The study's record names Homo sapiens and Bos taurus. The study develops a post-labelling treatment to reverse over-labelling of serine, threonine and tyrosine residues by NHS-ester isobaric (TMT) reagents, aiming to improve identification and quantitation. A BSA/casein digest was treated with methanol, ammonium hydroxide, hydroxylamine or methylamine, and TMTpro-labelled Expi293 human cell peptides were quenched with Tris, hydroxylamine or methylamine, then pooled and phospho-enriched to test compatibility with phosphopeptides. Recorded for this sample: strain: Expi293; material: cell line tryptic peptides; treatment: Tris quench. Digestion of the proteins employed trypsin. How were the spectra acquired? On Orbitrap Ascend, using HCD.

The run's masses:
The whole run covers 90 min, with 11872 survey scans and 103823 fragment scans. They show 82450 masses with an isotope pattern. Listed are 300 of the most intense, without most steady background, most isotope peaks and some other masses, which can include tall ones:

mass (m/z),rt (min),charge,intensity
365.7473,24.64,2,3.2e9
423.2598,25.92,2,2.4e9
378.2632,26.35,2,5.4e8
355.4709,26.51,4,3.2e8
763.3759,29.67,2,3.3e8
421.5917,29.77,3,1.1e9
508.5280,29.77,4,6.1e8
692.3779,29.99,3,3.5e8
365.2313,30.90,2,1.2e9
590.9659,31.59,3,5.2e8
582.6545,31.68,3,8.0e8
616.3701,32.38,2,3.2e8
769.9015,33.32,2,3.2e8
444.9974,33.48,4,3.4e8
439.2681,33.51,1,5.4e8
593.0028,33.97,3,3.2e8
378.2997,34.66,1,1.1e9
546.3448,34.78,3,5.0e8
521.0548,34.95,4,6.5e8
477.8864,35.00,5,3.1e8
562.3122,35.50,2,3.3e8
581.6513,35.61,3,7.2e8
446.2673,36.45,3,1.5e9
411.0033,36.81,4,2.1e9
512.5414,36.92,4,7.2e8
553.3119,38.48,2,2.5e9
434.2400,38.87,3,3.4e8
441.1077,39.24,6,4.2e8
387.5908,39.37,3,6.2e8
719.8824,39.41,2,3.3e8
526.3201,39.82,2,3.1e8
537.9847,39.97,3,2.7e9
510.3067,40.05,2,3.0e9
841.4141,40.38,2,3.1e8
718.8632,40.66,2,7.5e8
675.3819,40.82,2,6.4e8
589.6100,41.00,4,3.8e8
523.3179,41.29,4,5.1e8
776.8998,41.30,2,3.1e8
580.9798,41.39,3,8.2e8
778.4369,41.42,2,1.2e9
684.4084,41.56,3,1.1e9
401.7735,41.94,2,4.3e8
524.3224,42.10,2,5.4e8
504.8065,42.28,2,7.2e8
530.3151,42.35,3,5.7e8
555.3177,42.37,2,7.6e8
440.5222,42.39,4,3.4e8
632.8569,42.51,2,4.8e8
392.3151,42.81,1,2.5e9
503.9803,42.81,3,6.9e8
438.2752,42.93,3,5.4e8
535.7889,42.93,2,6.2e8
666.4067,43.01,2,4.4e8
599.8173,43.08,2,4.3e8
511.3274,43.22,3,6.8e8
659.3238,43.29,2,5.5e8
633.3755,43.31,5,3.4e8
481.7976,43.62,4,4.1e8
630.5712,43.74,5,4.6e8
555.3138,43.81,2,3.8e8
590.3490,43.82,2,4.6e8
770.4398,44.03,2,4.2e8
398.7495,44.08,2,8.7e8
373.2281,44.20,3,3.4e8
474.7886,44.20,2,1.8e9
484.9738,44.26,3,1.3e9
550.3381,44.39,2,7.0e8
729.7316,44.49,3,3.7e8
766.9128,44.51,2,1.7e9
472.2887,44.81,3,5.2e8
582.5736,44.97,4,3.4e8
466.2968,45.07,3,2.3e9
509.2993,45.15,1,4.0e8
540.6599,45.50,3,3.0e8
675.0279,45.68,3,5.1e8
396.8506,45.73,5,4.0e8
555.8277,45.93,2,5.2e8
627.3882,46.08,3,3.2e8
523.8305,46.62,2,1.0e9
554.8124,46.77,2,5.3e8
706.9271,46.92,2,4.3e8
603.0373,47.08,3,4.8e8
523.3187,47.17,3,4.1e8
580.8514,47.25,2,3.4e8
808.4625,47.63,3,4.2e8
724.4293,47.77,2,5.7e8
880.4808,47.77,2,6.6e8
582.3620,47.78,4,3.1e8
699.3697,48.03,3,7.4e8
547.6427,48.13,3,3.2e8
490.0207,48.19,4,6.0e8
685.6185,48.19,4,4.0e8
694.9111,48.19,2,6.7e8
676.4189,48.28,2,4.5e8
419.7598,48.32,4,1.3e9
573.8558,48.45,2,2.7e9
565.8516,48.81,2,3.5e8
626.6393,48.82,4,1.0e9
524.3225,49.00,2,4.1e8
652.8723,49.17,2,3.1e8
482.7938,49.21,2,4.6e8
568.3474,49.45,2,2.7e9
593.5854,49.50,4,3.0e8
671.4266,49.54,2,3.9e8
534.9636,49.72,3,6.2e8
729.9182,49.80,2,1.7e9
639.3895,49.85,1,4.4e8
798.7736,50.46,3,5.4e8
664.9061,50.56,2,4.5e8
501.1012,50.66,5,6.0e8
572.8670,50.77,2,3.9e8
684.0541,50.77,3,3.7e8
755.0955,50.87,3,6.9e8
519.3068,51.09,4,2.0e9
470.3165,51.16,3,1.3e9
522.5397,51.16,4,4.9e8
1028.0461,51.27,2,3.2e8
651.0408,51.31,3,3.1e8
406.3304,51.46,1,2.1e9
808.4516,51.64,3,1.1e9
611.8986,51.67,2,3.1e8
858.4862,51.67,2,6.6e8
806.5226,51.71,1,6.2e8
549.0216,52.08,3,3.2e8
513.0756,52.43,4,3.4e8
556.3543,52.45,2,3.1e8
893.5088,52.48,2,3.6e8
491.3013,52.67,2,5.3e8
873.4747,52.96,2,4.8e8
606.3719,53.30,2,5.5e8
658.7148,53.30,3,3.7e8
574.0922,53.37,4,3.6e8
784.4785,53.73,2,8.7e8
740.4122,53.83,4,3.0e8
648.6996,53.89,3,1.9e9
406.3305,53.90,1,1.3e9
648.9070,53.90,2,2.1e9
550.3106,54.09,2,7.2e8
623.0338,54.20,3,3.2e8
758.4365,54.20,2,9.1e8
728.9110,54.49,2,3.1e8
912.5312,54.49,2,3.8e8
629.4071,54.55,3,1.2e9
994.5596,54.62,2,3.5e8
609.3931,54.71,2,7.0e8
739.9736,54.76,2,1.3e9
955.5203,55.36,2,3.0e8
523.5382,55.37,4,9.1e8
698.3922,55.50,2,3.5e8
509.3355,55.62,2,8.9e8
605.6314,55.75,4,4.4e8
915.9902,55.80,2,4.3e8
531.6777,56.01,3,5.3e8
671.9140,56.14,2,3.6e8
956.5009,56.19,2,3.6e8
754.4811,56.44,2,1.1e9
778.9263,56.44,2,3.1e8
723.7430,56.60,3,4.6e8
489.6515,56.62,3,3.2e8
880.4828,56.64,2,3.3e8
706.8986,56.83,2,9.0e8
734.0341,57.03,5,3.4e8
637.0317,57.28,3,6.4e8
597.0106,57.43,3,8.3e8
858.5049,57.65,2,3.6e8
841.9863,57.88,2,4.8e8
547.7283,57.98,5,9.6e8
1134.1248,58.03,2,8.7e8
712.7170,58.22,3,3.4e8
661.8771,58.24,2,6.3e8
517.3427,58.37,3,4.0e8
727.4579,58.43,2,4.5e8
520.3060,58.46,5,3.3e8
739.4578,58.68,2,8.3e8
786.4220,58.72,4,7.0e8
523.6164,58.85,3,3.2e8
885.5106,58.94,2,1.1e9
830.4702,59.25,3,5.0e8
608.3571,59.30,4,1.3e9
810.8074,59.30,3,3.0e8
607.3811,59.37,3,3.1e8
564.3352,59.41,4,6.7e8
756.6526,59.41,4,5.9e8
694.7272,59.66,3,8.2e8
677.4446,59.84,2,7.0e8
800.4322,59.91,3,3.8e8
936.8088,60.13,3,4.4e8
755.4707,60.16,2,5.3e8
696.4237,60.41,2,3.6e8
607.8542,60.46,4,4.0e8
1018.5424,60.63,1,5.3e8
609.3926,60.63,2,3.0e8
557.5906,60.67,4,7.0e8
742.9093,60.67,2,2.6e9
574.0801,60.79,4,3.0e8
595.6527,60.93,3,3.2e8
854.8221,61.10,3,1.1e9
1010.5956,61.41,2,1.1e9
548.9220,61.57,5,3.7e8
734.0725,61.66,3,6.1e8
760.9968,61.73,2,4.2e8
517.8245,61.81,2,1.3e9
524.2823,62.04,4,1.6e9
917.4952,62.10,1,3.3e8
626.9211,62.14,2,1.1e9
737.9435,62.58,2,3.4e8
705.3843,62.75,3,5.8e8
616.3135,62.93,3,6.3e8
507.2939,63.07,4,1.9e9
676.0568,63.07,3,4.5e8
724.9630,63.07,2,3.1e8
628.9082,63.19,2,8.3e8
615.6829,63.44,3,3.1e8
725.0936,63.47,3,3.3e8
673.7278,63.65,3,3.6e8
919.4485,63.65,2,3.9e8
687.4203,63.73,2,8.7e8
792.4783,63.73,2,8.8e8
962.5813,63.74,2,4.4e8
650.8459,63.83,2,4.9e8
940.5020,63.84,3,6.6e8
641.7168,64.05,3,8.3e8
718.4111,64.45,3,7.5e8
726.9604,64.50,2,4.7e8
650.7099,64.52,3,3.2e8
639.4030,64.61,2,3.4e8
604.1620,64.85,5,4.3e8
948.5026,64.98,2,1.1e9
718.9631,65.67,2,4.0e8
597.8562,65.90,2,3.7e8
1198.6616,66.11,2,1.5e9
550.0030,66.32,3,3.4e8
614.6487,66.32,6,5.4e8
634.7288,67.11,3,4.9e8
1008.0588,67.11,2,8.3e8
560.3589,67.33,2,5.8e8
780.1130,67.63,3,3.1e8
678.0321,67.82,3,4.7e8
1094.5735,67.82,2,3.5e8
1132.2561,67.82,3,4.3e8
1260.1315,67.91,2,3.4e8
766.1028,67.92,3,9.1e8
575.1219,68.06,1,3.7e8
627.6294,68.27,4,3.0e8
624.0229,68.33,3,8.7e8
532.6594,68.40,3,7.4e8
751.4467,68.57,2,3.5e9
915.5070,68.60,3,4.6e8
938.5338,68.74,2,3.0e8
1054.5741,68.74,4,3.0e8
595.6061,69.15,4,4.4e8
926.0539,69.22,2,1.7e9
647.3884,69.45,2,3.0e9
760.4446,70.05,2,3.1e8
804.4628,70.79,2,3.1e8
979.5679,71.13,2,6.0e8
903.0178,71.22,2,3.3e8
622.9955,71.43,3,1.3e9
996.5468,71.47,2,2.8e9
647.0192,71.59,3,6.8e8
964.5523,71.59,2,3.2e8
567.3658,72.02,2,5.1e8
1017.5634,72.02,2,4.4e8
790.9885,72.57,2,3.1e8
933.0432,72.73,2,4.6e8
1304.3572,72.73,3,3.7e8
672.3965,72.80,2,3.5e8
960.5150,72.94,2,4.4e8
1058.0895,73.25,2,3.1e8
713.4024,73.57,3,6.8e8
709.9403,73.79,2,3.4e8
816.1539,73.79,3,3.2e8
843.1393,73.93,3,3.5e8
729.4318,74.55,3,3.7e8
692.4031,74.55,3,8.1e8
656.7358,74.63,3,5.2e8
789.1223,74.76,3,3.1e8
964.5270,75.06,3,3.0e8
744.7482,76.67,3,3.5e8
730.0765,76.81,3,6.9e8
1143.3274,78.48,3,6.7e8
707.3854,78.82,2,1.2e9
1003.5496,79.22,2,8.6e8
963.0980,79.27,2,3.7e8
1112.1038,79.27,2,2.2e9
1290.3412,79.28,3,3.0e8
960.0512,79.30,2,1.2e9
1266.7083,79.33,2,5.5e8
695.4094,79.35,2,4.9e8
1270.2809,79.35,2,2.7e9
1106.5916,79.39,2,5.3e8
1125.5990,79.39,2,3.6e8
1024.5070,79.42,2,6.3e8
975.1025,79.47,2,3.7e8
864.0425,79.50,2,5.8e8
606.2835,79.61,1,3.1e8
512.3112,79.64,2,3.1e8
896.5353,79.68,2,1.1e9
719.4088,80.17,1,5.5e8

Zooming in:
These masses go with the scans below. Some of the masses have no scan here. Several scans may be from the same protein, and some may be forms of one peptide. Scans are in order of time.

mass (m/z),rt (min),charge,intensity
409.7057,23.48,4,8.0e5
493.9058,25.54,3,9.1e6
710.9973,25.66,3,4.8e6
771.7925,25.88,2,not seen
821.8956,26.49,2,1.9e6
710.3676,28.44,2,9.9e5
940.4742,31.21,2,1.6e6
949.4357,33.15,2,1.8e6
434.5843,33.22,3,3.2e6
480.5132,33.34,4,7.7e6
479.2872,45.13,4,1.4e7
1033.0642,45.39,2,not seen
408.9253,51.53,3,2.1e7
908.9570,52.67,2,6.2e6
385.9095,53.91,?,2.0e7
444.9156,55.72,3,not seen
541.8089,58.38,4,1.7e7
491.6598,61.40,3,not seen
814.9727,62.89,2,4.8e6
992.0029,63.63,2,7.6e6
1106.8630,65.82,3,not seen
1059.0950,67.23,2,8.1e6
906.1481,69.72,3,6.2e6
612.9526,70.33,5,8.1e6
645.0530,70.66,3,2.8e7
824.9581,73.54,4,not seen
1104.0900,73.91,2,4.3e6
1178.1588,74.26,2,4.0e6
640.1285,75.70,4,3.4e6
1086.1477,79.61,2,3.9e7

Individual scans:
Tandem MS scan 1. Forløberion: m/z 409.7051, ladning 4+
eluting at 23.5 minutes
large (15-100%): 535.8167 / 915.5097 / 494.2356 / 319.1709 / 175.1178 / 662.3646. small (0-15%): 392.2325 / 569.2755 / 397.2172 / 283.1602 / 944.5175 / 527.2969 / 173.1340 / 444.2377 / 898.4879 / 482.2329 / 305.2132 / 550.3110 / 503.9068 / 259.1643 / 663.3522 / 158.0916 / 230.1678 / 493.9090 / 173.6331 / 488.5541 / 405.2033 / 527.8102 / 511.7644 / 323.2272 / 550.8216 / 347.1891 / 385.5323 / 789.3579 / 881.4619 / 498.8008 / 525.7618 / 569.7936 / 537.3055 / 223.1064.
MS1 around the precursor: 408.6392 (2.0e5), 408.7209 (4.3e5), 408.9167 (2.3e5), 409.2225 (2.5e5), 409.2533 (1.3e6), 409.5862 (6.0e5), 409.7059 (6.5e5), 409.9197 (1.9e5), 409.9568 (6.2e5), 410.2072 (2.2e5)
Putative IDs:
1) [TMTpro]-RDRDGYSYGSR (confident)
From: Serine/arginine-rich splicing factor 6 (SRSF6, Q13247)
Peak labels:
mz,ion
158.0916,y1-NH3
175.1178,y1
283.1602,b4+++
305.2132,tag ion
319.1709,y3
385.5323,b7+++
405.2033,precursor-H2O++++
444.2377,b5-NH3++
482.2329,y4
525.7618,b6-NH3++

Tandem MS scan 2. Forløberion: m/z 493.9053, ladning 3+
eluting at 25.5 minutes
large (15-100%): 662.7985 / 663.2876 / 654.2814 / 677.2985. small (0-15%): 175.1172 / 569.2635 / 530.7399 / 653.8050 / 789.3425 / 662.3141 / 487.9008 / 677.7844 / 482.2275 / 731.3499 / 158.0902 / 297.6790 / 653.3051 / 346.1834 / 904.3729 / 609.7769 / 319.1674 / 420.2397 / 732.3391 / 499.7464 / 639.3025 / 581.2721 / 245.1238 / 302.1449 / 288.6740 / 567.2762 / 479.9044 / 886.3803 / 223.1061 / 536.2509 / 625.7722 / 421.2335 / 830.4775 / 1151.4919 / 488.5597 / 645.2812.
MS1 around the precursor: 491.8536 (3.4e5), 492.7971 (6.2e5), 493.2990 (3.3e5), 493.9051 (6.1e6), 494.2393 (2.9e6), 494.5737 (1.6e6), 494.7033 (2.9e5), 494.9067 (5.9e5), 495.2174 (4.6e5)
Against scan 1, the neutral mass is about 156.10 Da lighter. Recurring here: scan 1's y1, y3 and y4.
Putative IDs:
1) [TMTpro]-DRDGYSYGSR (confident)
From: Serine/arginine-rich splicing factor 6 (SRSF6, Q13247)
Peak labels:
mz,ion
158.0902,y1-NH3
175.1172,y1
245.1238,y2-NH3
288.6740,b2++
302.1449,y3-NH3
319.1674,y3
346.1834,b3++
420.2397,b1
482.2275,y4
487.9008,precursor-H2O+++
499.7464,b6++
530.7399,y9++
569.2635,y5
581.2721,b7++
609.7769,b8++
653.3051,b9++
653.8050,b9++ iso1
731.3499,b4-NH3
732.3391,y6
789.3425,y7
886.3803,y8-H2O
904.3729,y8

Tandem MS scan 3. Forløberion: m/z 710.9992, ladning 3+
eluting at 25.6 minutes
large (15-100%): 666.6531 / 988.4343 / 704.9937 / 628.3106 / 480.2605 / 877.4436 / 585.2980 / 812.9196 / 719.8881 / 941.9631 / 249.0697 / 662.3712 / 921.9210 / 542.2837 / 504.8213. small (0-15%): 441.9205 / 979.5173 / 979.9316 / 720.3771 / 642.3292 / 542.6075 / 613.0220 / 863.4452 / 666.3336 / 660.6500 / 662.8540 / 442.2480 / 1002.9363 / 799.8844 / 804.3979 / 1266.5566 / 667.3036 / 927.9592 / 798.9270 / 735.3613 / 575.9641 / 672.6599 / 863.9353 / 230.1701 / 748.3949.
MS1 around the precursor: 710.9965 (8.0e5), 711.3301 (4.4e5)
Putative IDs:
1) [TMTpro]-K[TMTpro]RDAEDDGEEEDD (confident)
From: Acidic leucine-rich nuclear phosphoprotein 32 family member E (ANP32E, Q9BTT0)
Peak labels:
mz,ion
249.0697,y2
504.8213,b3++
662.3712,b6++
704.9937,precursor-H2O+++
719.8881,b7++
748.3949,b8++
804.3979,b9-NH3++
812.9196,b9++
877.4436,b10++
941.9631,b11++

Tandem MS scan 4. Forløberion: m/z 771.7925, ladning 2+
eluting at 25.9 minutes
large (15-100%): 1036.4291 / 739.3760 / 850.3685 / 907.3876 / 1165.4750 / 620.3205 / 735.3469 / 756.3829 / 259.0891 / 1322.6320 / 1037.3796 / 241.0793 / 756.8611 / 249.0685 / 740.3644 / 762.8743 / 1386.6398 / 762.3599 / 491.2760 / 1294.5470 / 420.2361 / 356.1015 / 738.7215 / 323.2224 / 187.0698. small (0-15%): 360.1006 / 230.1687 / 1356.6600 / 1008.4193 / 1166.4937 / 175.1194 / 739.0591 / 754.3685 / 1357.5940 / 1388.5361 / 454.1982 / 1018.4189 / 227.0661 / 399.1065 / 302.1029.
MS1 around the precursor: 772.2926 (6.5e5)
Putative IDs:
1) [TMTpro]-DAEDDGEEEDD (confident)
From: Acidic leucine-rich nuclear phosphoprotein 32 family member E (ANP32E, Q9BTT0)
Peak labels:
mz,ion
187.0698,internal-GE
241.0793,internal-EE-H2O
249.0685,y2
259.0891,internal-EE
360.1006,y3-H2O
420.2361,b1
491.2760,b2
620.3205,b3
735.3469,b4
850.3685,b5
907.3876,b6
1018.4189,b7-H2O
1036.4291,b7
1165.4750,b8
1294.5470,b9

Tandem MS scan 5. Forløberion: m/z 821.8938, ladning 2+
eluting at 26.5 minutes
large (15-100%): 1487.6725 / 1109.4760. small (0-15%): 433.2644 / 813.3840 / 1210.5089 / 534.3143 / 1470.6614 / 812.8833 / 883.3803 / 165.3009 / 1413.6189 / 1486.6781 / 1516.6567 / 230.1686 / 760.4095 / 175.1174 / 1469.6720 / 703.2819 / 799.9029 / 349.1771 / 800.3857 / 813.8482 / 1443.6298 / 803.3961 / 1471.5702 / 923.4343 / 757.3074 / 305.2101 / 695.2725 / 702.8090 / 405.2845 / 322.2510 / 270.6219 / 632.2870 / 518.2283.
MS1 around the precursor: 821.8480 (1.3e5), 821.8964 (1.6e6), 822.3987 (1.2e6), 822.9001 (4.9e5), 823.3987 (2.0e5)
Putative IDs:
1) [TMTpro]-QTPEYQNESSR (confident)
From: Lysosomal acid phosphatase (ACP2, P11117)
Peak labels:
mz,ion
175.1174,y1
305.2101,tag ion
349.1771,y3
433.2644,b1
534.3143,b2
703.2819,y6-NH3
760.4095,b4
812.8833,precursor-H2O++
813.3840,precursor-NH3++
883.3803,y7
1109.4760,y9
1210.5089,y10

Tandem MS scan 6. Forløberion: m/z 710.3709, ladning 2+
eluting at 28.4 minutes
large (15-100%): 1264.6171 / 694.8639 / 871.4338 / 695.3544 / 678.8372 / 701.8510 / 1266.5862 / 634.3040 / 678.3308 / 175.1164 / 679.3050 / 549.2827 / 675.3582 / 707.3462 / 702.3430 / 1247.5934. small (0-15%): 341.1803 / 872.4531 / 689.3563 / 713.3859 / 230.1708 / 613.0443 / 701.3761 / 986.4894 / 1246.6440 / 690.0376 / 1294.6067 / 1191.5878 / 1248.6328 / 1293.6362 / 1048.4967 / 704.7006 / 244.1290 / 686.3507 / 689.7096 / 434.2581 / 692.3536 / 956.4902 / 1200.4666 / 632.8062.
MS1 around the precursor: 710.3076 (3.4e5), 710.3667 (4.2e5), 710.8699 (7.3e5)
Putative IDs:
1) [TMTpro]-EDSAPPSSVAR (fairly confident)
From: GTP-binding protein 4 (GTPBP4, Q9BZE4)
Peak labels:
mz,ion
175.1164,y1
434.2581,b1
549.2827,b2
701.3761,precursor-H2O++
701.8510,precursor-NH3++
707.3462,b4
713.3859,y7
986.4894,y10

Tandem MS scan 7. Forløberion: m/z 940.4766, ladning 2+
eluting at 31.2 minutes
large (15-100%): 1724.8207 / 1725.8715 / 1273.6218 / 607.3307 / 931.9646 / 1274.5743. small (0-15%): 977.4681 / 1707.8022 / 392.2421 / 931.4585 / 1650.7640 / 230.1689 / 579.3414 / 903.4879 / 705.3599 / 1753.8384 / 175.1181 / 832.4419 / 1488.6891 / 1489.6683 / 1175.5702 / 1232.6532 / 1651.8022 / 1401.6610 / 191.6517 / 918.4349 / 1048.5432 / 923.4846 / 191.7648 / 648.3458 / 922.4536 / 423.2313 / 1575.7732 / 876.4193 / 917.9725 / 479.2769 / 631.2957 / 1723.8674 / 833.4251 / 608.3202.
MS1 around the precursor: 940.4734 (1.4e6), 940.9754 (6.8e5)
Putative IDs:
1) [TMTpro]-SSQPQAGSQGPQTFR (confident)
From: RING-type E3 ubiquitin-protein ligase PPIL2 (PPIL2, Q13356)
Peak labels:
mz,ion
175.1181,y1
392.2421,b1
423.2313,y3
479.2769,b2
579.3414,a3
607.3307,b3
648.3458,y5
705.3599,y6
832.4419,b5
833.4251,y7
903.4879,b6
931.4585,precursor-H2O++
931.9646,precursor-NH3++
977.4681,y9
1175.5702,b9
1273.6218,y12
1401.6610,y13
1488.6891,y14

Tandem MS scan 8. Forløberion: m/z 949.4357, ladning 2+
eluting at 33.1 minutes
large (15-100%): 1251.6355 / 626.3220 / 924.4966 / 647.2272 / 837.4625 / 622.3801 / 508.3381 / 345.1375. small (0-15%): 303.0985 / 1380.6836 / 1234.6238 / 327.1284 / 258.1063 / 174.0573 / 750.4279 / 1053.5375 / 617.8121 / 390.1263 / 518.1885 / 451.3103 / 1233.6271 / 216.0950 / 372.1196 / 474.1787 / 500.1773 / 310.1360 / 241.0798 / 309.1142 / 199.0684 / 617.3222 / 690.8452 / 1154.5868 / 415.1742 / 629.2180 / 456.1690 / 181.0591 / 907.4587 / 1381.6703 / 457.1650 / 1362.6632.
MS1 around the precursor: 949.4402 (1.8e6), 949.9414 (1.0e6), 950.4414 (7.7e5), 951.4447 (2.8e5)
Putative IDs:
1) [Acetyl]-MESQEPTESSQNGK[TMTpro] (confident)
From: ADP-sugar pyrophosphatase (NUDT5, Q9UKK9)
Peak labels:
mz,ion
174.0573,b1
216.0950,internal-SQ
258.1063,internal-QE
303.0985,b2
327.1284,internal-ESQ-H2O
345.1375,internal-ESQ
372.1196,b3-H2O
390.1263,b3
451.3103,y1
474.1787,internal-ESQE
500.1773,b4-H2O
508.3381,y2
518.1885,b4
617.3222,y9-H2O++
617.8121,y9-NH3++
622.3801,y3
626.3220,y9++
629.2180,b5-H2O
647.2272,b5
690.8452,y10++
750.4279,y4
837.4625,y5
907.4587,y6-NH3
924.4966,y6
1053.5375,y7
1154.5868,y8
1233.6271,y9-H2O
1234.6238,y9-NH3
1251.6355,y9
1362.6632,y10-H2O
1380.6836,y10

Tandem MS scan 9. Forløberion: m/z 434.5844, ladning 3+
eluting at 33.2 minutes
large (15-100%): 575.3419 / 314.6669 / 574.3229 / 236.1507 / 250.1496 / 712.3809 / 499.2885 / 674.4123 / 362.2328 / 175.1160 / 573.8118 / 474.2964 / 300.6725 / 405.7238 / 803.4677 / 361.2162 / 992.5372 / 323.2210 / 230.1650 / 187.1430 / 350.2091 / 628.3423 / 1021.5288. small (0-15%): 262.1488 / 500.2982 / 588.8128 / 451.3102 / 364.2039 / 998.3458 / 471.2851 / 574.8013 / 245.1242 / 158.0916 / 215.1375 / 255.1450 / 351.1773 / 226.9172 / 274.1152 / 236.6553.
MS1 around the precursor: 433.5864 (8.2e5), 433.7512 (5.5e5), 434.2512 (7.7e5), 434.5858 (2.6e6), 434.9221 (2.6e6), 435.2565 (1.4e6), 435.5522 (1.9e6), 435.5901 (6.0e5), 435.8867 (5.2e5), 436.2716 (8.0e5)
Putative IDs:
1) [TMTpro]-GHEVTLVSR (confident)
From: Epimerase family protein SDR39U1 (SDR39U1, Q9NRG7)
Peak labels:
mz,ion
158.0916,y1-NH3
175.1160,y1
187.1430,internal-TL-CO
215.1375,internal-TL
245.1242,y2-NH3
250.1496,b2++
262.1488,y2
314.6669,b3++
361.2162,y3
362.2328,b1
364.2039,b4++
405.7238,b5-H2O++
474.2964,y4
499.2885,b2
575.3419,y5
628.3423,b3
674.4123,y6
803.4677,y7

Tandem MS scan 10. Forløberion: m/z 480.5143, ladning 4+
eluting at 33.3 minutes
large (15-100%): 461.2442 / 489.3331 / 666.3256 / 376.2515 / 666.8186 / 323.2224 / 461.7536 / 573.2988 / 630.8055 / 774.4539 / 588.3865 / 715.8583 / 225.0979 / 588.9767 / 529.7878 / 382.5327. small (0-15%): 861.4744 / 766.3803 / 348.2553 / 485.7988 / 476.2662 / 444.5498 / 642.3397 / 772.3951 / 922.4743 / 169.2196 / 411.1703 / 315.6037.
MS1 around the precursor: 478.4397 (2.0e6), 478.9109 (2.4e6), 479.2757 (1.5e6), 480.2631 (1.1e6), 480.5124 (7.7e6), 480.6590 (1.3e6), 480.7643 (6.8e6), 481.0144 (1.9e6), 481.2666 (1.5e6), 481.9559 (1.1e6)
Putative IDs:
1) [TMTpro]-ALPDC[Carbamidomethyl]GVQEPPK[TMTpro] (tentative)
From: Cyclin-A1 (CCNA1, P78396), if the peptide is right
Peak labels:
mz,ion
323.2224,y3++
348.2553,a1
376.2515,b1
476.2662,precursor-NH3++++
489.3331,b2
715.8583,y10++
772.3951,y11++
774.4539,y4

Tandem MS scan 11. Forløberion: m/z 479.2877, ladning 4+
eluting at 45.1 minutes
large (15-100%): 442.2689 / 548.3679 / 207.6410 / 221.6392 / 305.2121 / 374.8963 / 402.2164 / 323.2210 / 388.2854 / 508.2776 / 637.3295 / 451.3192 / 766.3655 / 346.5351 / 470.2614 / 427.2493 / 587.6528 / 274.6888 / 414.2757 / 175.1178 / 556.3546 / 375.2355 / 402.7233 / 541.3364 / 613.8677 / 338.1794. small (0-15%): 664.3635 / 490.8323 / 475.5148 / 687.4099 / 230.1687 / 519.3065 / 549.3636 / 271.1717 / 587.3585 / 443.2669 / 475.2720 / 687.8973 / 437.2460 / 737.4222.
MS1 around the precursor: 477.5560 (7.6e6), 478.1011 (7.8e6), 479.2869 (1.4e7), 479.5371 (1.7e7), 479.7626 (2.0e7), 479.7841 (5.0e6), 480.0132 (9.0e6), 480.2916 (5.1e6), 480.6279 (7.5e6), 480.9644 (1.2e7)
Putative IDs:
1) [TMTpro]-HVFDMK[TMTpro]PK[TMTpro] (confident)
From: GTP-binding protein 4 (GTPBP4, Q9BZE4)
Peak labels:
mz,ion
221.6392,b1++
271.1717,b2++
274.6888,y2++
305.2121,tag ion
402.2164,b4++
414.2757,a1
442.2689,b1
451.3192,y1
490.8323,y3++
541.3364,b2
548.3679,y2
556.3546,y4++
613.8677,y5++
687.4099,y6++

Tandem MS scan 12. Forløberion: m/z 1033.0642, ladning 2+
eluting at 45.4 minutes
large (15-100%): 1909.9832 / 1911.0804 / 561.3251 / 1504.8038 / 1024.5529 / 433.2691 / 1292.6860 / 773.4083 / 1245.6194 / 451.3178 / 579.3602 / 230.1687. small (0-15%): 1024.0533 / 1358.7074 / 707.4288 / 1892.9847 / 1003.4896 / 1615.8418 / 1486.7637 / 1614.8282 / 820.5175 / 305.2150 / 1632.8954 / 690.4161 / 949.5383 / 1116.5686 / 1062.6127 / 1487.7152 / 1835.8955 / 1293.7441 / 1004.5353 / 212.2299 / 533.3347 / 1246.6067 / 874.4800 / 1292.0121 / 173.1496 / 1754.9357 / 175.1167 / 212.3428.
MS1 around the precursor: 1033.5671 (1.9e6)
Putative IDs:
1) [TMTpro]-QQPDTELEIQQK[TMTpro] (confident)
From: Isoleucine--tRNA ligase, mitochondrial (IARS2, Q9NSE4)
Peak labels:
mz,ion
305.2150,tag ion
433.2691,b1
451.3178,y1
533.3347,a2
561.3251,b2
690.4161,y3-NH3
707.4288,y3
773.4083,b4
820.5175,y4
1003.4896,b6
1024.0533,precursor-H2O++
1024.5529,precursor-NH3++
1116.5686,b7
1245.6194,b8
1358.7074,b9
1486.7637,b10
1504.8038,y10
1614.8282,b11
1615.8418,y11-NH3
1632.8954,y11

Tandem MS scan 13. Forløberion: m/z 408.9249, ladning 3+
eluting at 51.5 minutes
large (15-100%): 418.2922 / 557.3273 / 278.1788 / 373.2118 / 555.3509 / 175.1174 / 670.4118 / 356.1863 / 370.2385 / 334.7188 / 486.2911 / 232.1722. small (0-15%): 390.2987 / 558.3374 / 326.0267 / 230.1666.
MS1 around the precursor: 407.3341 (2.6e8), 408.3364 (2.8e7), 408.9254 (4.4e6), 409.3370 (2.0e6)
Putative IDs:
1) [TMTpro]-LHLAIPTR (fairly confident)
From: GTP-binding protein 4 (GTPBP4, Q9BZE4)
Peak labels:
mz,ion
175.1174,y1
278.1788,b2++
334.7188,b3++
356.1863,y3-NH3
370.2385,b4++
373.2118,y3
390.2987,a1
418.2922,b1
486.2911,y4
555.3509,b2
557.3273,y5
670.4118,y6

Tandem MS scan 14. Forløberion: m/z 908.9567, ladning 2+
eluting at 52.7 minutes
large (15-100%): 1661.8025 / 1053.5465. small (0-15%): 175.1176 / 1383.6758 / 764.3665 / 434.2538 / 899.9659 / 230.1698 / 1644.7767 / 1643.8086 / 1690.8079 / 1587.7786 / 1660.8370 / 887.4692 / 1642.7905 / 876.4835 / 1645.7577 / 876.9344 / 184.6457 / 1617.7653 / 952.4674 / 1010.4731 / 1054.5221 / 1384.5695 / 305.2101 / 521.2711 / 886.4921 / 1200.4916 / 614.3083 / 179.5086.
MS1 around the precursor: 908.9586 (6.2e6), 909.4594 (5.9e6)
Putative IDs:
1) [TMTpro]-ESQDTSFTTLVER (fairly confident)
From: Glutamine--fructose-6-phosphate aminotransferase [isomerizing] 1 (GFPT1, Q06210)
Peak labels:
mz,ion
175.1176,y1
305.2101,tag ion
434.2538,b1
764.3665,b4
899.9659,precursor-H2O++
1053.5465,y9
1383.6758,y12
1642.7905,b12

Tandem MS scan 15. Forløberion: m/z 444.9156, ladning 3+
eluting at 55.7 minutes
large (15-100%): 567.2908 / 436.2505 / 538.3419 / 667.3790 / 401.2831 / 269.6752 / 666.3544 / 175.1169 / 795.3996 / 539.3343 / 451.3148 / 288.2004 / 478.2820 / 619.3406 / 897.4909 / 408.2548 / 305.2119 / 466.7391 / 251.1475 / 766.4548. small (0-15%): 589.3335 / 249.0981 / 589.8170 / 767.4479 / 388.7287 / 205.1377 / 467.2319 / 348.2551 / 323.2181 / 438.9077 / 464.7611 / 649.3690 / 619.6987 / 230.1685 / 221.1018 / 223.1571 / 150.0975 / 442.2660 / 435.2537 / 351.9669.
Putative IDs:
1) [TMTpro]-MMVEHLLR (confident)
From: E3 ubiquitin-protein transferase MAEA (MAEA, Q7L5Y9)
Peak labels:
mz,ion
175.1169,y1
251.1475,internal-HL
269.6752,y4++
288.2004,y2
305.2119,tag ion
401.2831,y3
408.2548,a1
436.2505,b1
438.9077,precursor-H2O+++
538.3419,y4
567.2908,b2
649.3690,y5-H2O
666.3544,b3
667.3790,y5
766.4548,y6
795.3996,b4
897.4909,y7

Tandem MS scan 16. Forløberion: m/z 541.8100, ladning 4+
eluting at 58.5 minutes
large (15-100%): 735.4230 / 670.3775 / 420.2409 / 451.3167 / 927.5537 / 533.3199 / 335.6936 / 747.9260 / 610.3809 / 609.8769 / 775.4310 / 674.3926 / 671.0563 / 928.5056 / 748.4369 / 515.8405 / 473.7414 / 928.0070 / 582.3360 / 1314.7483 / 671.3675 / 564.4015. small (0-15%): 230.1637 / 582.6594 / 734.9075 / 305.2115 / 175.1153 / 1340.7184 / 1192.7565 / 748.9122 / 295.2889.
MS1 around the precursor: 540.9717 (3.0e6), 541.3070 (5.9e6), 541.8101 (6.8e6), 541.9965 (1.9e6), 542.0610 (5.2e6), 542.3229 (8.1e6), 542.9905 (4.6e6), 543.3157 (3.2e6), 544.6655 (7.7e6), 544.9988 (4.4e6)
Putative IDs:
1) [TMTpro]-DLHFEGMFK[TMTpro]K[TMTpro] (confident)
From: ER membrane protein complex subunit 3 (EMC3, Q9P0I2)
Peak labels:
mz,ion
305.2115,tag ion
335.6936,b3++
420.2409,b1
451.3167,y1
473.7414,b5++
515.8405,y3++
533.3199,b2
582.3360,y9+++
609.8769,y5++
610.3809,y5++ iso1
670.3775,b3
674.3926,y6++
747.9260,y7++

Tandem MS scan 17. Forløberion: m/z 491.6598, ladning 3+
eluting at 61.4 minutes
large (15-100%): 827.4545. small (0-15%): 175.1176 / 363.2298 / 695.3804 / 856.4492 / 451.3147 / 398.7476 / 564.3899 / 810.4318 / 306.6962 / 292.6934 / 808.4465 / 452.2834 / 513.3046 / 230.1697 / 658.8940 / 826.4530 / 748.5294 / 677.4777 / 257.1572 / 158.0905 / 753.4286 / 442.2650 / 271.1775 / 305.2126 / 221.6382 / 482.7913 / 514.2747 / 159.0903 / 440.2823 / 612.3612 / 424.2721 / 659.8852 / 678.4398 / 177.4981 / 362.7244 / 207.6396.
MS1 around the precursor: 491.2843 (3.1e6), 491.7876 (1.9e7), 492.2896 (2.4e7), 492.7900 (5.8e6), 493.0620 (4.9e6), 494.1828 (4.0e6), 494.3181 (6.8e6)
Putative IDs:
1) [TMTpro]-HAVLALLK[TMTpro] (confident)
From: Tuberin (TSC2, P49815)
Peak labels:
mz,ion
221.6382,b1++
257.1572,b2++
305.2126,tag ion
306.6962,b3++
363.2298,b4++
398.7476,b5++
442.2650,b1
451.3147,y1
513.3046,b2
564.3899,y2
612.3612,b3
677.4777,y3
748.5294,y4

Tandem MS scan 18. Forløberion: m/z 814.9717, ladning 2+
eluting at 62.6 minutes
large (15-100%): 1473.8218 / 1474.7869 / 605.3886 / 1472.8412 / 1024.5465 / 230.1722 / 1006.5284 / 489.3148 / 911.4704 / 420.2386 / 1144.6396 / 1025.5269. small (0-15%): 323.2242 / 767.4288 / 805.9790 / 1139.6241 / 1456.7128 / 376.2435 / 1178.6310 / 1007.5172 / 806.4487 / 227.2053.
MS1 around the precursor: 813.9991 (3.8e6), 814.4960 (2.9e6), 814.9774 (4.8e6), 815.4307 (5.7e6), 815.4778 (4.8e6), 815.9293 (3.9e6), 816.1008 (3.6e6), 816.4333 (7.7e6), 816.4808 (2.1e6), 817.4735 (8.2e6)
Putative IDs:
1) [TMTpro]-DSFLGSIPGK[TMTpro] (confident)
From: Isoleucine--tRNA ligase, mitochondrial (IARS2, Q9NSE4)
Peak labels:
mz,ion
420.2386,b1
605.3886,y3
767.4288,b4
806.4487,precursor-NH3++
911.4704,b6
1024.5465,b7
1178.6310,b9

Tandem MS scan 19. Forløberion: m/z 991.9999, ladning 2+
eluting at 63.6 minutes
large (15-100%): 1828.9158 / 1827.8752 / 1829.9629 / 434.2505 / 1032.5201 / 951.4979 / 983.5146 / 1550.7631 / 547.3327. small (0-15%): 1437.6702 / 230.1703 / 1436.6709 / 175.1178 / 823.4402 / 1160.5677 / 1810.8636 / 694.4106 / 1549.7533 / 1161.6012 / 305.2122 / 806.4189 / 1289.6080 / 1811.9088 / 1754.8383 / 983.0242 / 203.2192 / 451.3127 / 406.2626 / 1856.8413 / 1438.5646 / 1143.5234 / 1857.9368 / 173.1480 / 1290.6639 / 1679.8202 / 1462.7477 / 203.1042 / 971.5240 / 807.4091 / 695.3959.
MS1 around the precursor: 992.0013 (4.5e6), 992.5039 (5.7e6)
Putative IDs:
1) [TMTpro]-EIFEQPESVVNTMR (confident)
From: Glutamine--fructose-6-phosphate aminotransferase [isomerizing] 1 (GFPT1, Q06210)
Peak labels:
mz,ion
175.1178,y1
305.2122,tag ion
406.2626,a1
434.2505,b1
547.3327,b2
694.4106,b3
806.4189,y7
823.4402,b4
951.4979,b5
983.0242,precursor-H2O++
983.5146,precursor-NH3++
1032.5201,y9
1143.5234,y10-NH3
1160.5677,y10
1289.6080,y11
1436.6709,y12
1437.6702,y12 iso1
1462.7477,b10
1549.7533,y13
1550.7631,y13 iso1

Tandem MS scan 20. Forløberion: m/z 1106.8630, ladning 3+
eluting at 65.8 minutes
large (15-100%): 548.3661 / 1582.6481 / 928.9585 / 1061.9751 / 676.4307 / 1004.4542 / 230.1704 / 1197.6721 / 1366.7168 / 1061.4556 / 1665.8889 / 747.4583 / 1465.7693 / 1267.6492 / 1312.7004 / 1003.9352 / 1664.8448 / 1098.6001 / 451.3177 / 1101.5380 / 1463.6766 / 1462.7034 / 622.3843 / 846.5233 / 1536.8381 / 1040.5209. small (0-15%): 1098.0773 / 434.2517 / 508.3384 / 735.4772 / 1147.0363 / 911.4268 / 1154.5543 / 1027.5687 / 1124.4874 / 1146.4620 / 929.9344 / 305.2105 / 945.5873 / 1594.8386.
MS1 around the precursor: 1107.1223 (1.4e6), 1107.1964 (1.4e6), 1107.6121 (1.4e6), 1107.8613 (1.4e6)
Putative IDs:
1) [TMTpro]-NGYGFVEFEDSRDADDAVYELNGK[TMTpro] (fairly confident)
From: Serine/arginine-rich splicing factor 6 (SRSF6, Q13247)
Peak labels:
mz,ion
305.2105,tag ion
451.3177,y1
508.3384,y2
622.3843,y3
735.4772,y4
928.9585,y14++
1003.9352,b15++
1027.5687,y6
1061.4556,b16++
1197.6721,y8
1312.7004,y9

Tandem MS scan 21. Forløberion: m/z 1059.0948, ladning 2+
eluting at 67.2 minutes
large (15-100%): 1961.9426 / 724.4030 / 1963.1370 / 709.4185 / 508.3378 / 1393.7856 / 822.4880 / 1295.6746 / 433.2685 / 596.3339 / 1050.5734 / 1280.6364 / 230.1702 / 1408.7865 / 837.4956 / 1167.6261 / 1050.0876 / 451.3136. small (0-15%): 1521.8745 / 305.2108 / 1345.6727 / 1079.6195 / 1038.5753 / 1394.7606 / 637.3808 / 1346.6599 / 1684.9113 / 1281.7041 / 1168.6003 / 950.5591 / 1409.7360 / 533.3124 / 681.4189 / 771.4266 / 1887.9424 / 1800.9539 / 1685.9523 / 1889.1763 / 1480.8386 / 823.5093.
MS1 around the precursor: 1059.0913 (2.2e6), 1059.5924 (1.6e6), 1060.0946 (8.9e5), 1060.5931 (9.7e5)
Putative IDs:
1) [TMTpro]-QYIISEELISEGK[TMTpro] (confident)
From: ADP-sugar pyrophosphatase (NUDT5, Q9UKK9)
Peak labels:
mz,ion
305.2108,tag ion
433.2685,b1
451.3136,y1
508.3378,y2
596.3339,b2
637.3808,y3
681.4189,a3
709.4185,b3
724.4030,y4
822.4880,b4
837.4956,y5
1038.5753,b6
1050.0876,precursor-H2O++
1050.5734,precursor-NH3++
1079.6195,y7
1167.6261,b7
1295.6746,y9
1393.7856,b9
1408.7865,y10
1480.8386,b10
1521.8745,y11
1684.9113,y12

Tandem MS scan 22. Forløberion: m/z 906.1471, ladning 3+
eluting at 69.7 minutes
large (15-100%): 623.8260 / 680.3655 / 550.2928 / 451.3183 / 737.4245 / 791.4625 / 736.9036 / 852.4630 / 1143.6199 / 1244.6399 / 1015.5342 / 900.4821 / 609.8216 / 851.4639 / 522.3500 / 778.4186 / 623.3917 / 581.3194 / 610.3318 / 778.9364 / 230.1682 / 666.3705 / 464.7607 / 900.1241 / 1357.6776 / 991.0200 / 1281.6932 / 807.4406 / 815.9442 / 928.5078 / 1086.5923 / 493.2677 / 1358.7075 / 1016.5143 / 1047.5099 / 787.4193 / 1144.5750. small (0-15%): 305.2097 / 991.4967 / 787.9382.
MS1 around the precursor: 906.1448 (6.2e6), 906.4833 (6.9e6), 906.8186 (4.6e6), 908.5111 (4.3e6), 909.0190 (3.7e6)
Putative IDs:
1) [TMTpro]-FEPIHGNFLLTGAYDNTAK[TMTpro] (confident)
From: U4/U6 small nuclear ribonucleoprotein Prp4 (PRPF4, O43172)
Peak labels:
mz,ion
305.2097,tag ion
451.3183,y1
464.7607,b5++
493.2677,b6++
522.3500,y2
550.2928,b7++
581.3194,b2
623.3917,y3
623.8260,b8++
680.3655,b9++
736.9036,b10++
778.4186,b11-H2O++
778.9364,b11-NH3++
787.4193,b11++
791.4625,b4
807.4406,b12-NH3++
815.9442,b12++
851.4639,b13++
852.4630,y5
900.4821,precursor-NH3+++
928.5078,b5
1015.5342,y6
1047.5099,b16++
1086.5923,y7
1244.6399,y9

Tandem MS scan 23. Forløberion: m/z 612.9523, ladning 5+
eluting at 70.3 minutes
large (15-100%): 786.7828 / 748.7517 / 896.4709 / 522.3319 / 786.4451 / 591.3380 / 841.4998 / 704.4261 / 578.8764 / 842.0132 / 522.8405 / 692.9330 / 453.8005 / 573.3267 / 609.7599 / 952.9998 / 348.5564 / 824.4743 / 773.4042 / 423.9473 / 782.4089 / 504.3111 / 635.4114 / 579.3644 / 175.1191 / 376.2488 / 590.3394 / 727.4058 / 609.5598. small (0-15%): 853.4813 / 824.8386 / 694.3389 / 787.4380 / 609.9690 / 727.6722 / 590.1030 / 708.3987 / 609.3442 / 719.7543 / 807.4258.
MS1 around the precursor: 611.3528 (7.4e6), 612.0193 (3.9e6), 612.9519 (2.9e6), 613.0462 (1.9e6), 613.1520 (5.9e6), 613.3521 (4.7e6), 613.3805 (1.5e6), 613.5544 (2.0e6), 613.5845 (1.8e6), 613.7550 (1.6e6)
Putative IDs:
1) [TMTpro]-AQSLLSTDREASIDILHSIVK[TMTpro]R (confident)
From: 26S proteasome non-ATPase regulatory subunit 11 (PSMD11, O00231)
Peak labels:
mz,ion
175.1191,y1
348.5564,y6+++
376.2488,b1
423.9473,y8+++
453.8005,y5++
504.3111,b2
522.3319,y6++
573.3267,b3-H2O
578.8764,y7++
591.3380,b3
609.3442,precursor-H2O^5
609.5598,precursor-NH3^5
609.7599,precursor-NH3^5 iso1
635.4114,y8++
692.9330,y9++
704.4261,b4
719.7543,y16+++
748.7517,y17+++
773.4042,b12-H2O++
782.4089,b12++
786.4451,y18+++
786.7828,y18+++ iso1
896.4709,b14++
952.9998,b15++

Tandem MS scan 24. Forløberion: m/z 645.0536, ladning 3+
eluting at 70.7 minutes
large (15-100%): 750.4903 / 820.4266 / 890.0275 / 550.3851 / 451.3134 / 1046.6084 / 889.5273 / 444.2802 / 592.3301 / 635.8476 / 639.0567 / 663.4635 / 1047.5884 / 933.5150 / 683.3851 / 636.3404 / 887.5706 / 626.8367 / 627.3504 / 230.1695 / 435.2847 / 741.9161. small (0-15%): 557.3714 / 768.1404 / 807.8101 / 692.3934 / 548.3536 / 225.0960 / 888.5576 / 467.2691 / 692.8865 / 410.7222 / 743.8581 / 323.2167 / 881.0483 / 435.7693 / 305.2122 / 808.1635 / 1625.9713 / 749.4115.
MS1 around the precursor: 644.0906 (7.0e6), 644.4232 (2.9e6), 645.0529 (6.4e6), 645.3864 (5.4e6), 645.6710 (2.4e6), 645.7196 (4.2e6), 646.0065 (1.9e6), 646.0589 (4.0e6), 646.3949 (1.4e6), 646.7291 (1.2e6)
Putative IDs:
1) [TMTpro]-EASIDILHSIVK[TMTpro] (confident)
From: 26S proteasome non-ATPase regulatory subunit 11 (PSMD11, O00231)
Peak labels:
mz,ion
225.0960,internal-HS
305.2122,tag ion
435.2847,y5-H2O++
435.7693,y5-NH3++
444.2802,y5++
451.3134,y1
548.3536,y7-H2O++
550.3851,y2
557.3714,y7++
592.3301,b3
626.8367,b9-H2O++
635.8476,b9++
639.0567,precursor-H2O+++
663.4635,y3
683.3851,b10-H2O++
692.3934,b10++
741.9161,b11++
750.4903,y4
820.4266,b5
887.5706,y5
933.5150,b6
1046.6084,b7

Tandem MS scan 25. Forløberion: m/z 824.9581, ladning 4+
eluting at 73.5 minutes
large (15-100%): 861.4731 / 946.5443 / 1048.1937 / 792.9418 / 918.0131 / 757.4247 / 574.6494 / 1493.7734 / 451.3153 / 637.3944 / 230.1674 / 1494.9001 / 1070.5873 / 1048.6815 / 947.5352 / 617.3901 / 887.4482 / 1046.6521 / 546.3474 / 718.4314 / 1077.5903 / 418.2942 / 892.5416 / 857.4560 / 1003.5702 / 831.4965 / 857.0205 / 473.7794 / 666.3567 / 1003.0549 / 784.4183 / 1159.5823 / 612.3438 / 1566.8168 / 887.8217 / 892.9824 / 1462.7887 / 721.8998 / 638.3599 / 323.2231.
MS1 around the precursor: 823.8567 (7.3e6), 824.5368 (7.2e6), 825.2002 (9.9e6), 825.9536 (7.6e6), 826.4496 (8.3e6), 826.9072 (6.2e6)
Putative IDs:
1) [TMTpro]-LQATLDMQSGIIHAAEEK[TMTpro]DWK[TMTpro] (fairly confident)
From: 26S proteasome non-ATPase regulatory subunit 11 (PSMD11, O00231)
Peak labels:
mz,ion
418.2942,b1
451.3153,y1
546.3474,b2
574.6494,y9+++
612.3438,y10+++
617.3901,b3
637.3944,y2
718.4314,b4
721.8998,y6++
757.4247,y7++
784.4183,y15+++
792.9418,y8++
861.4731,y9++
918.0131,y10++
946.5443,b6
1003.0549,y12++
1077.5903,b7
1462.7887,b11

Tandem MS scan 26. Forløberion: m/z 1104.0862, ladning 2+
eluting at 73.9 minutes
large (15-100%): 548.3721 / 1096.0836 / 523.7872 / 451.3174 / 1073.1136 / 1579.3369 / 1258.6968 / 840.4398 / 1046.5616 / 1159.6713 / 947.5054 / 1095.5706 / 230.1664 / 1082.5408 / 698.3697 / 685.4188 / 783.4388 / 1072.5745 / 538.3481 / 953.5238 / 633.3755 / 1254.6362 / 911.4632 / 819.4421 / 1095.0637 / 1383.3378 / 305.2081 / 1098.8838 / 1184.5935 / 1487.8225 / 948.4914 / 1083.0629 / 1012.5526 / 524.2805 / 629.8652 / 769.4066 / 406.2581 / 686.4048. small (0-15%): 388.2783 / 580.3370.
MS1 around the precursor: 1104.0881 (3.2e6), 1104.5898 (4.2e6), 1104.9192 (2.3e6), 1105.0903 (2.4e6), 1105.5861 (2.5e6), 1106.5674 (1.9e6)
Putative IDs:
1) [TMTpro]-TYEAALETIQNMSK[TMTpro] (confident)
From: 26S proteasome non-ATPase regulatory subunit 11 (PSMD11, O00231)
Peak labels:
mz,ion
406.2581,b1
451.3174,y1
538.3481,y2
698.3697,b3
769.4066,b4
783.4388,y4
840.4398,b5
953.5238,b6
1095.5706,precursor-NH3++

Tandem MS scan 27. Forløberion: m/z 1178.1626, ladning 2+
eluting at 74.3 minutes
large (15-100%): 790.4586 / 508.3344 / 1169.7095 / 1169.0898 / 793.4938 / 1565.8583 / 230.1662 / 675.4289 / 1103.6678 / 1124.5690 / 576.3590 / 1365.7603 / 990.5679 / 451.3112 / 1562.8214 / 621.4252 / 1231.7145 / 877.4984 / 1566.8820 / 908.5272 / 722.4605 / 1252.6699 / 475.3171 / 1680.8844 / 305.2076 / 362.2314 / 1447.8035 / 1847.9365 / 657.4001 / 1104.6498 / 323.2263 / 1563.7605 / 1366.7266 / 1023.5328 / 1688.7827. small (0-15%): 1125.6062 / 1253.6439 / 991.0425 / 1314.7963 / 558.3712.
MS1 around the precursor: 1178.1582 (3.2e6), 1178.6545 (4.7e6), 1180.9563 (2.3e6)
Putative IDs:
1) [TMTpro]-GLTVDSILQTDDATLGK[TMTpro] (confident)
From: Endonuclease III-like protein 1 (NTHL1, P78549)
Peak labels:
mz,ion
362.2314,b1
451.3112,y1
475.3171,b2
508.3344,y2
576.3590,b3
621.4252,y3
675.4289,b4
722.4605,y4
790.4586,b5
793.4938,y5
877.4984,b6
908.5272,y6
990.5679,b7
1103.6678,b8
1231.7145,b9
1252.6699,y9
1365.7603,y10
1447.8035,b11
1562.8214,b12
1565.8583,y12
1680.8844,y13

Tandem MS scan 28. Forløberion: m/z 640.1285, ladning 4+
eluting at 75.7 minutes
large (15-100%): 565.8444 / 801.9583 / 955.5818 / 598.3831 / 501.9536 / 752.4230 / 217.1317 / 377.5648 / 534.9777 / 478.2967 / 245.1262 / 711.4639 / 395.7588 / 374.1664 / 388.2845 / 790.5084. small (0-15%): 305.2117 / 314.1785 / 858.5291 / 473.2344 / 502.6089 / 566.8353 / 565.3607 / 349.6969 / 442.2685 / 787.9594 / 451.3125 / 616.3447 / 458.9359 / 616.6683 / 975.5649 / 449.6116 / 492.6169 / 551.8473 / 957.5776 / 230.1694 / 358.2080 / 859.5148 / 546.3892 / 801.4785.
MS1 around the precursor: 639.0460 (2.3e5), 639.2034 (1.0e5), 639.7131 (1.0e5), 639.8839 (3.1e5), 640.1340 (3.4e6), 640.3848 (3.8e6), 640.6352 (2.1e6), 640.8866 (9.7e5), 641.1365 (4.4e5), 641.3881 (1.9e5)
Putative IDs:
1) [TMTpro]-HANAK[TMTpro]PFEVPFLK[TMTpro]F (confident)
From: ADP-sugar pyrophosphatase (NUDT5, Q9UKK9)
Peak labels:
mz,ion
217.1317,internal-PF-CO
245.1262,internal-PF
305.2117,tag ion
314.1785,b3++
349.6969,b4++
358.2080,internal-PFL
374.1664,internal-PFE
377.5648,b5+++
442.2685,b1
458.9359,b7+++
473.2344,internal-PFEV
478.2967,y5++
501.9536,b8+++
534.9777,b9+++
546.3892,internal-LK[TMTpro]
565.8444,b5++
598.3831,y2
616.3447,b11+++
711.4639,y3
752.4230,b8++
790.5084,internal-PFLK[TMTpro]
801.9583,b9++
858.5291,y4
955.5818,y5

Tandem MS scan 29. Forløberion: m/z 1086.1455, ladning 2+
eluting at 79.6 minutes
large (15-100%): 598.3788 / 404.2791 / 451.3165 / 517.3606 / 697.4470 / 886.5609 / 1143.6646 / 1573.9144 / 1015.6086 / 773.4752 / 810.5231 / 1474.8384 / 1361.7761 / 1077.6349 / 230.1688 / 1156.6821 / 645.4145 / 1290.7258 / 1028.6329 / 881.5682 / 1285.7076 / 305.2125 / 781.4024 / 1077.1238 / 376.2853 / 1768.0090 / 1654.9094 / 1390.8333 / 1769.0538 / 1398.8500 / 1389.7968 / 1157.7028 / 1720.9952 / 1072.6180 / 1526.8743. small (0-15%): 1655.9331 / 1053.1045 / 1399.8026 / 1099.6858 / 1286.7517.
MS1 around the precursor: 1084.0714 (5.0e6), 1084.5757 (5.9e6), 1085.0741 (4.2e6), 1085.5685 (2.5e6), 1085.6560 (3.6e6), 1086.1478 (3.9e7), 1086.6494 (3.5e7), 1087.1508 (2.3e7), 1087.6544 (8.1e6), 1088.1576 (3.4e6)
Putative IDs:
1) [TMTpro]-VIQQLEGAFALVFK[TMTpro] (confident)
From: Glutamine--fructose-6-phosphate aminotransferase [isomerizing] 1 (GFPT1, Q06210) (or a close relative)
Peak labels:
mz,ion
305.2125,tag ion
376.2853,a1
404.2791,b1
451.3165,y1
517.3606,b2
598.3788,y2
645.4145,b3
697.4470,y3
773.4752,b4
810.5231,y4
881.5682,y5
886.5609,b5
1015.6086,b6
1028.6329,y6
1072.6180,b7
1077.1238,precursor-H2O++
1077.6349,precursor-NH3++
1099.6858,y7
1143.6646,b8
1156.6821,y8
1290.7258,b9
1361.7761,b10
1474.8384,b11
1526.8743,y11
1573.9144,b12
1654.9094,y12
1720.9952,b13
1768.0090,y13

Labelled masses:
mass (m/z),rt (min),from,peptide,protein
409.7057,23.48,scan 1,[TMTpro]-RDRDGYSYGSR,SRSF6
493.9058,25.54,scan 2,[TMTpro]-DRDGYSYGSR,SRSF6
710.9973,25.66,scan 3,[TMTpro]-K[TMTpro]RDAEDDGEEEDD,ANP32E
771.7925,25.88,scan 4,[TMTpro]-DAEDDGEEEDD,ANP32E
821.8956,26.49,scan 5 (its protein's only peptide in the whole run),[TMTpro]-QTPEYQNESSR,ACP2 (rests on one peptide)
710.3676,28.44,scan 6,[TMTpro]-EDSAPPSSVAR,GTPBP4
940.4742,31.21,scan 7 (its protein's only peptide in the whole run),[TMTpro]-SSQPQAGSQGPQTFR,PPIL2 (rests on one peptide)
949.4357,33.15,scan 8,[Acetyl]-MESQEPTESSQNGK[TMTpro],NUDT5
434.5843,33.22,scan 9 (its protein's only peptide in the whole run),[TMTpro]-GHEVTLVSR,SDR39U1 (rests on one peptide)
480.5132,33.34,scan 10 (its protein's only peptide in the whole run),[TMTpro]-ALPDC[Carbamidomethyl]GVQEPPK[TMTpro] (uncertain),"CCNA1, if the peptide is right (rests on one peptide)"
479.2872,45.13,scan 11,[TMTpro]-HVFDMK[TMTpro]PK[TMTpro],GTPBP4
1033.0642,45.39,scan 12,[TMTpro]-QQPDTELEIQQK[TMTpro],IARS2
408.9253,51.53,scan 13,[TMTpro]-LHLAIPTR,GTPBP4
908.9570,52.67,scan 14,[TMTpro]-ESQDTSFTTLVER,GFPT1
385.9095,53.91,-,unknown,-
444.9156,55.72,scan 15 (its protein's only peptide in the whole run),[TMTpro]-MMVEHLLR,MAEA (rests on one peptide)
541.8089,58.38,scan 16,[TMTpro]-DLHFEGMFK[TMTpro]K[TMTpro],EMC3
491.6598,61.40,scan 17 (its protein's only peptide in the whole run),[TMTpro]-HAVLALLK[TMTpro],TSC2 (rests on one peptide)
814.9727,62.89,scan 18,[TMTpro]-DSFLGSIPGK[TMTpro],IARS2
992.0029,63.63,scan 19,[TMTpro]-EIFEQPESVVNTMR,GFPT1
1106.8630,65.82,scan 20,[TMTpro]-NGYGFVEFEDSRDADDAVYELNGK[TMTpro],SRSF6
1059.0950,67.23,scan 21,[TMTpro]-QYIISEELISEGK[TMTpro],NUDT5
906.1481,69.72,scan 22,[TMTpro]-FEPIHGNFLLTGAYDNTAK[TMTpro],PRPF4
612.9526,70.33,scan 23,[TMTpro]-AQSLLSTDREASIDILHSIVK[TMTpro]R,PSMD11
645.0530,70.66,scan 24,[TMTpro]-EASIDILHSIVK[TMTpro],PSMD11
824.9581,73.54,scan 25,[TMTpro]-LQATLDMQSGIIHAAEEK[TMTpro]DWK[TMTpro],PSMD11
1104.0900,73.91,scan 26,[TMTpro]-TYEAALETIQNMSK[TMTpro],PSMD11
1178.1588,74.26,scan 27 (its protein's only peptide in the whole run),[TMTpro]-GLTVDSILQTDDATLGK[TMTpro],NTHL1 (rests on one peptide)
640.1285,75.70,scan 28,[TMTpro]-HANAK[TMTpro]PFEVPFLK[TMTpro]F,NUDT5
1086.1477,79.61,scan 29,[TMTpro]-VIQQLEGAFALVFK[TMTpro],GFPT1 (or a close relative)

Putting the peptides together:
- Scans 1, 2 and 20: 3 peptides of Serine/arginine-rich splicing factor 6 (SRSF6, Q13247). These scans cover residues 35-58 and 75-85 of its 344 residues.
- Scans 3 and 4: 2 peptides of Acidic leucine-rich nuclear phosphoprotein 32 family member E (ANP32E, Q9BTT0). These scans cover residues 256-268 of its 268 residues.
- Scans 6, 11 and 13: 3 peptides of GTP-binding protein 4 (GTPBP4, Q9BZE4). These scans cover residues 360-367, 556-566 and 612-619 of its 634 residues.
- Scans 8, 21 and 28: 3 peptides of ADP-sugar pyrophosphatase (NUDT5, Q9UKK9). These scans cover residues 1-27 and 206-219 of its 219 residues.
- Scans 12 and 18: 2 peptides of Isoleucine--tRNA ligase, mitochondrial (IARS2, Q9NSE4). These scans cover residues 79-90 and 887-896 of its 1012 residues.
- Scans 14, 19 and 29: 3 peptides of Glutamine--fructose-6-phosphate aminotransferase [isomerizing] 1 (GFPT1, Q06210). These scans cover residues 164-190 and 346-359 of its 699 residues. 1 of the peptides could also come from a close relative.
- Scans 23, 24, 25 and 26: 4 peptides of 26S proteasome non-ATPase regulatory subunit 11 (PSMD11, O00231). These scans cover residues 12-33, 206-226 and 396-409 of its 422 residues.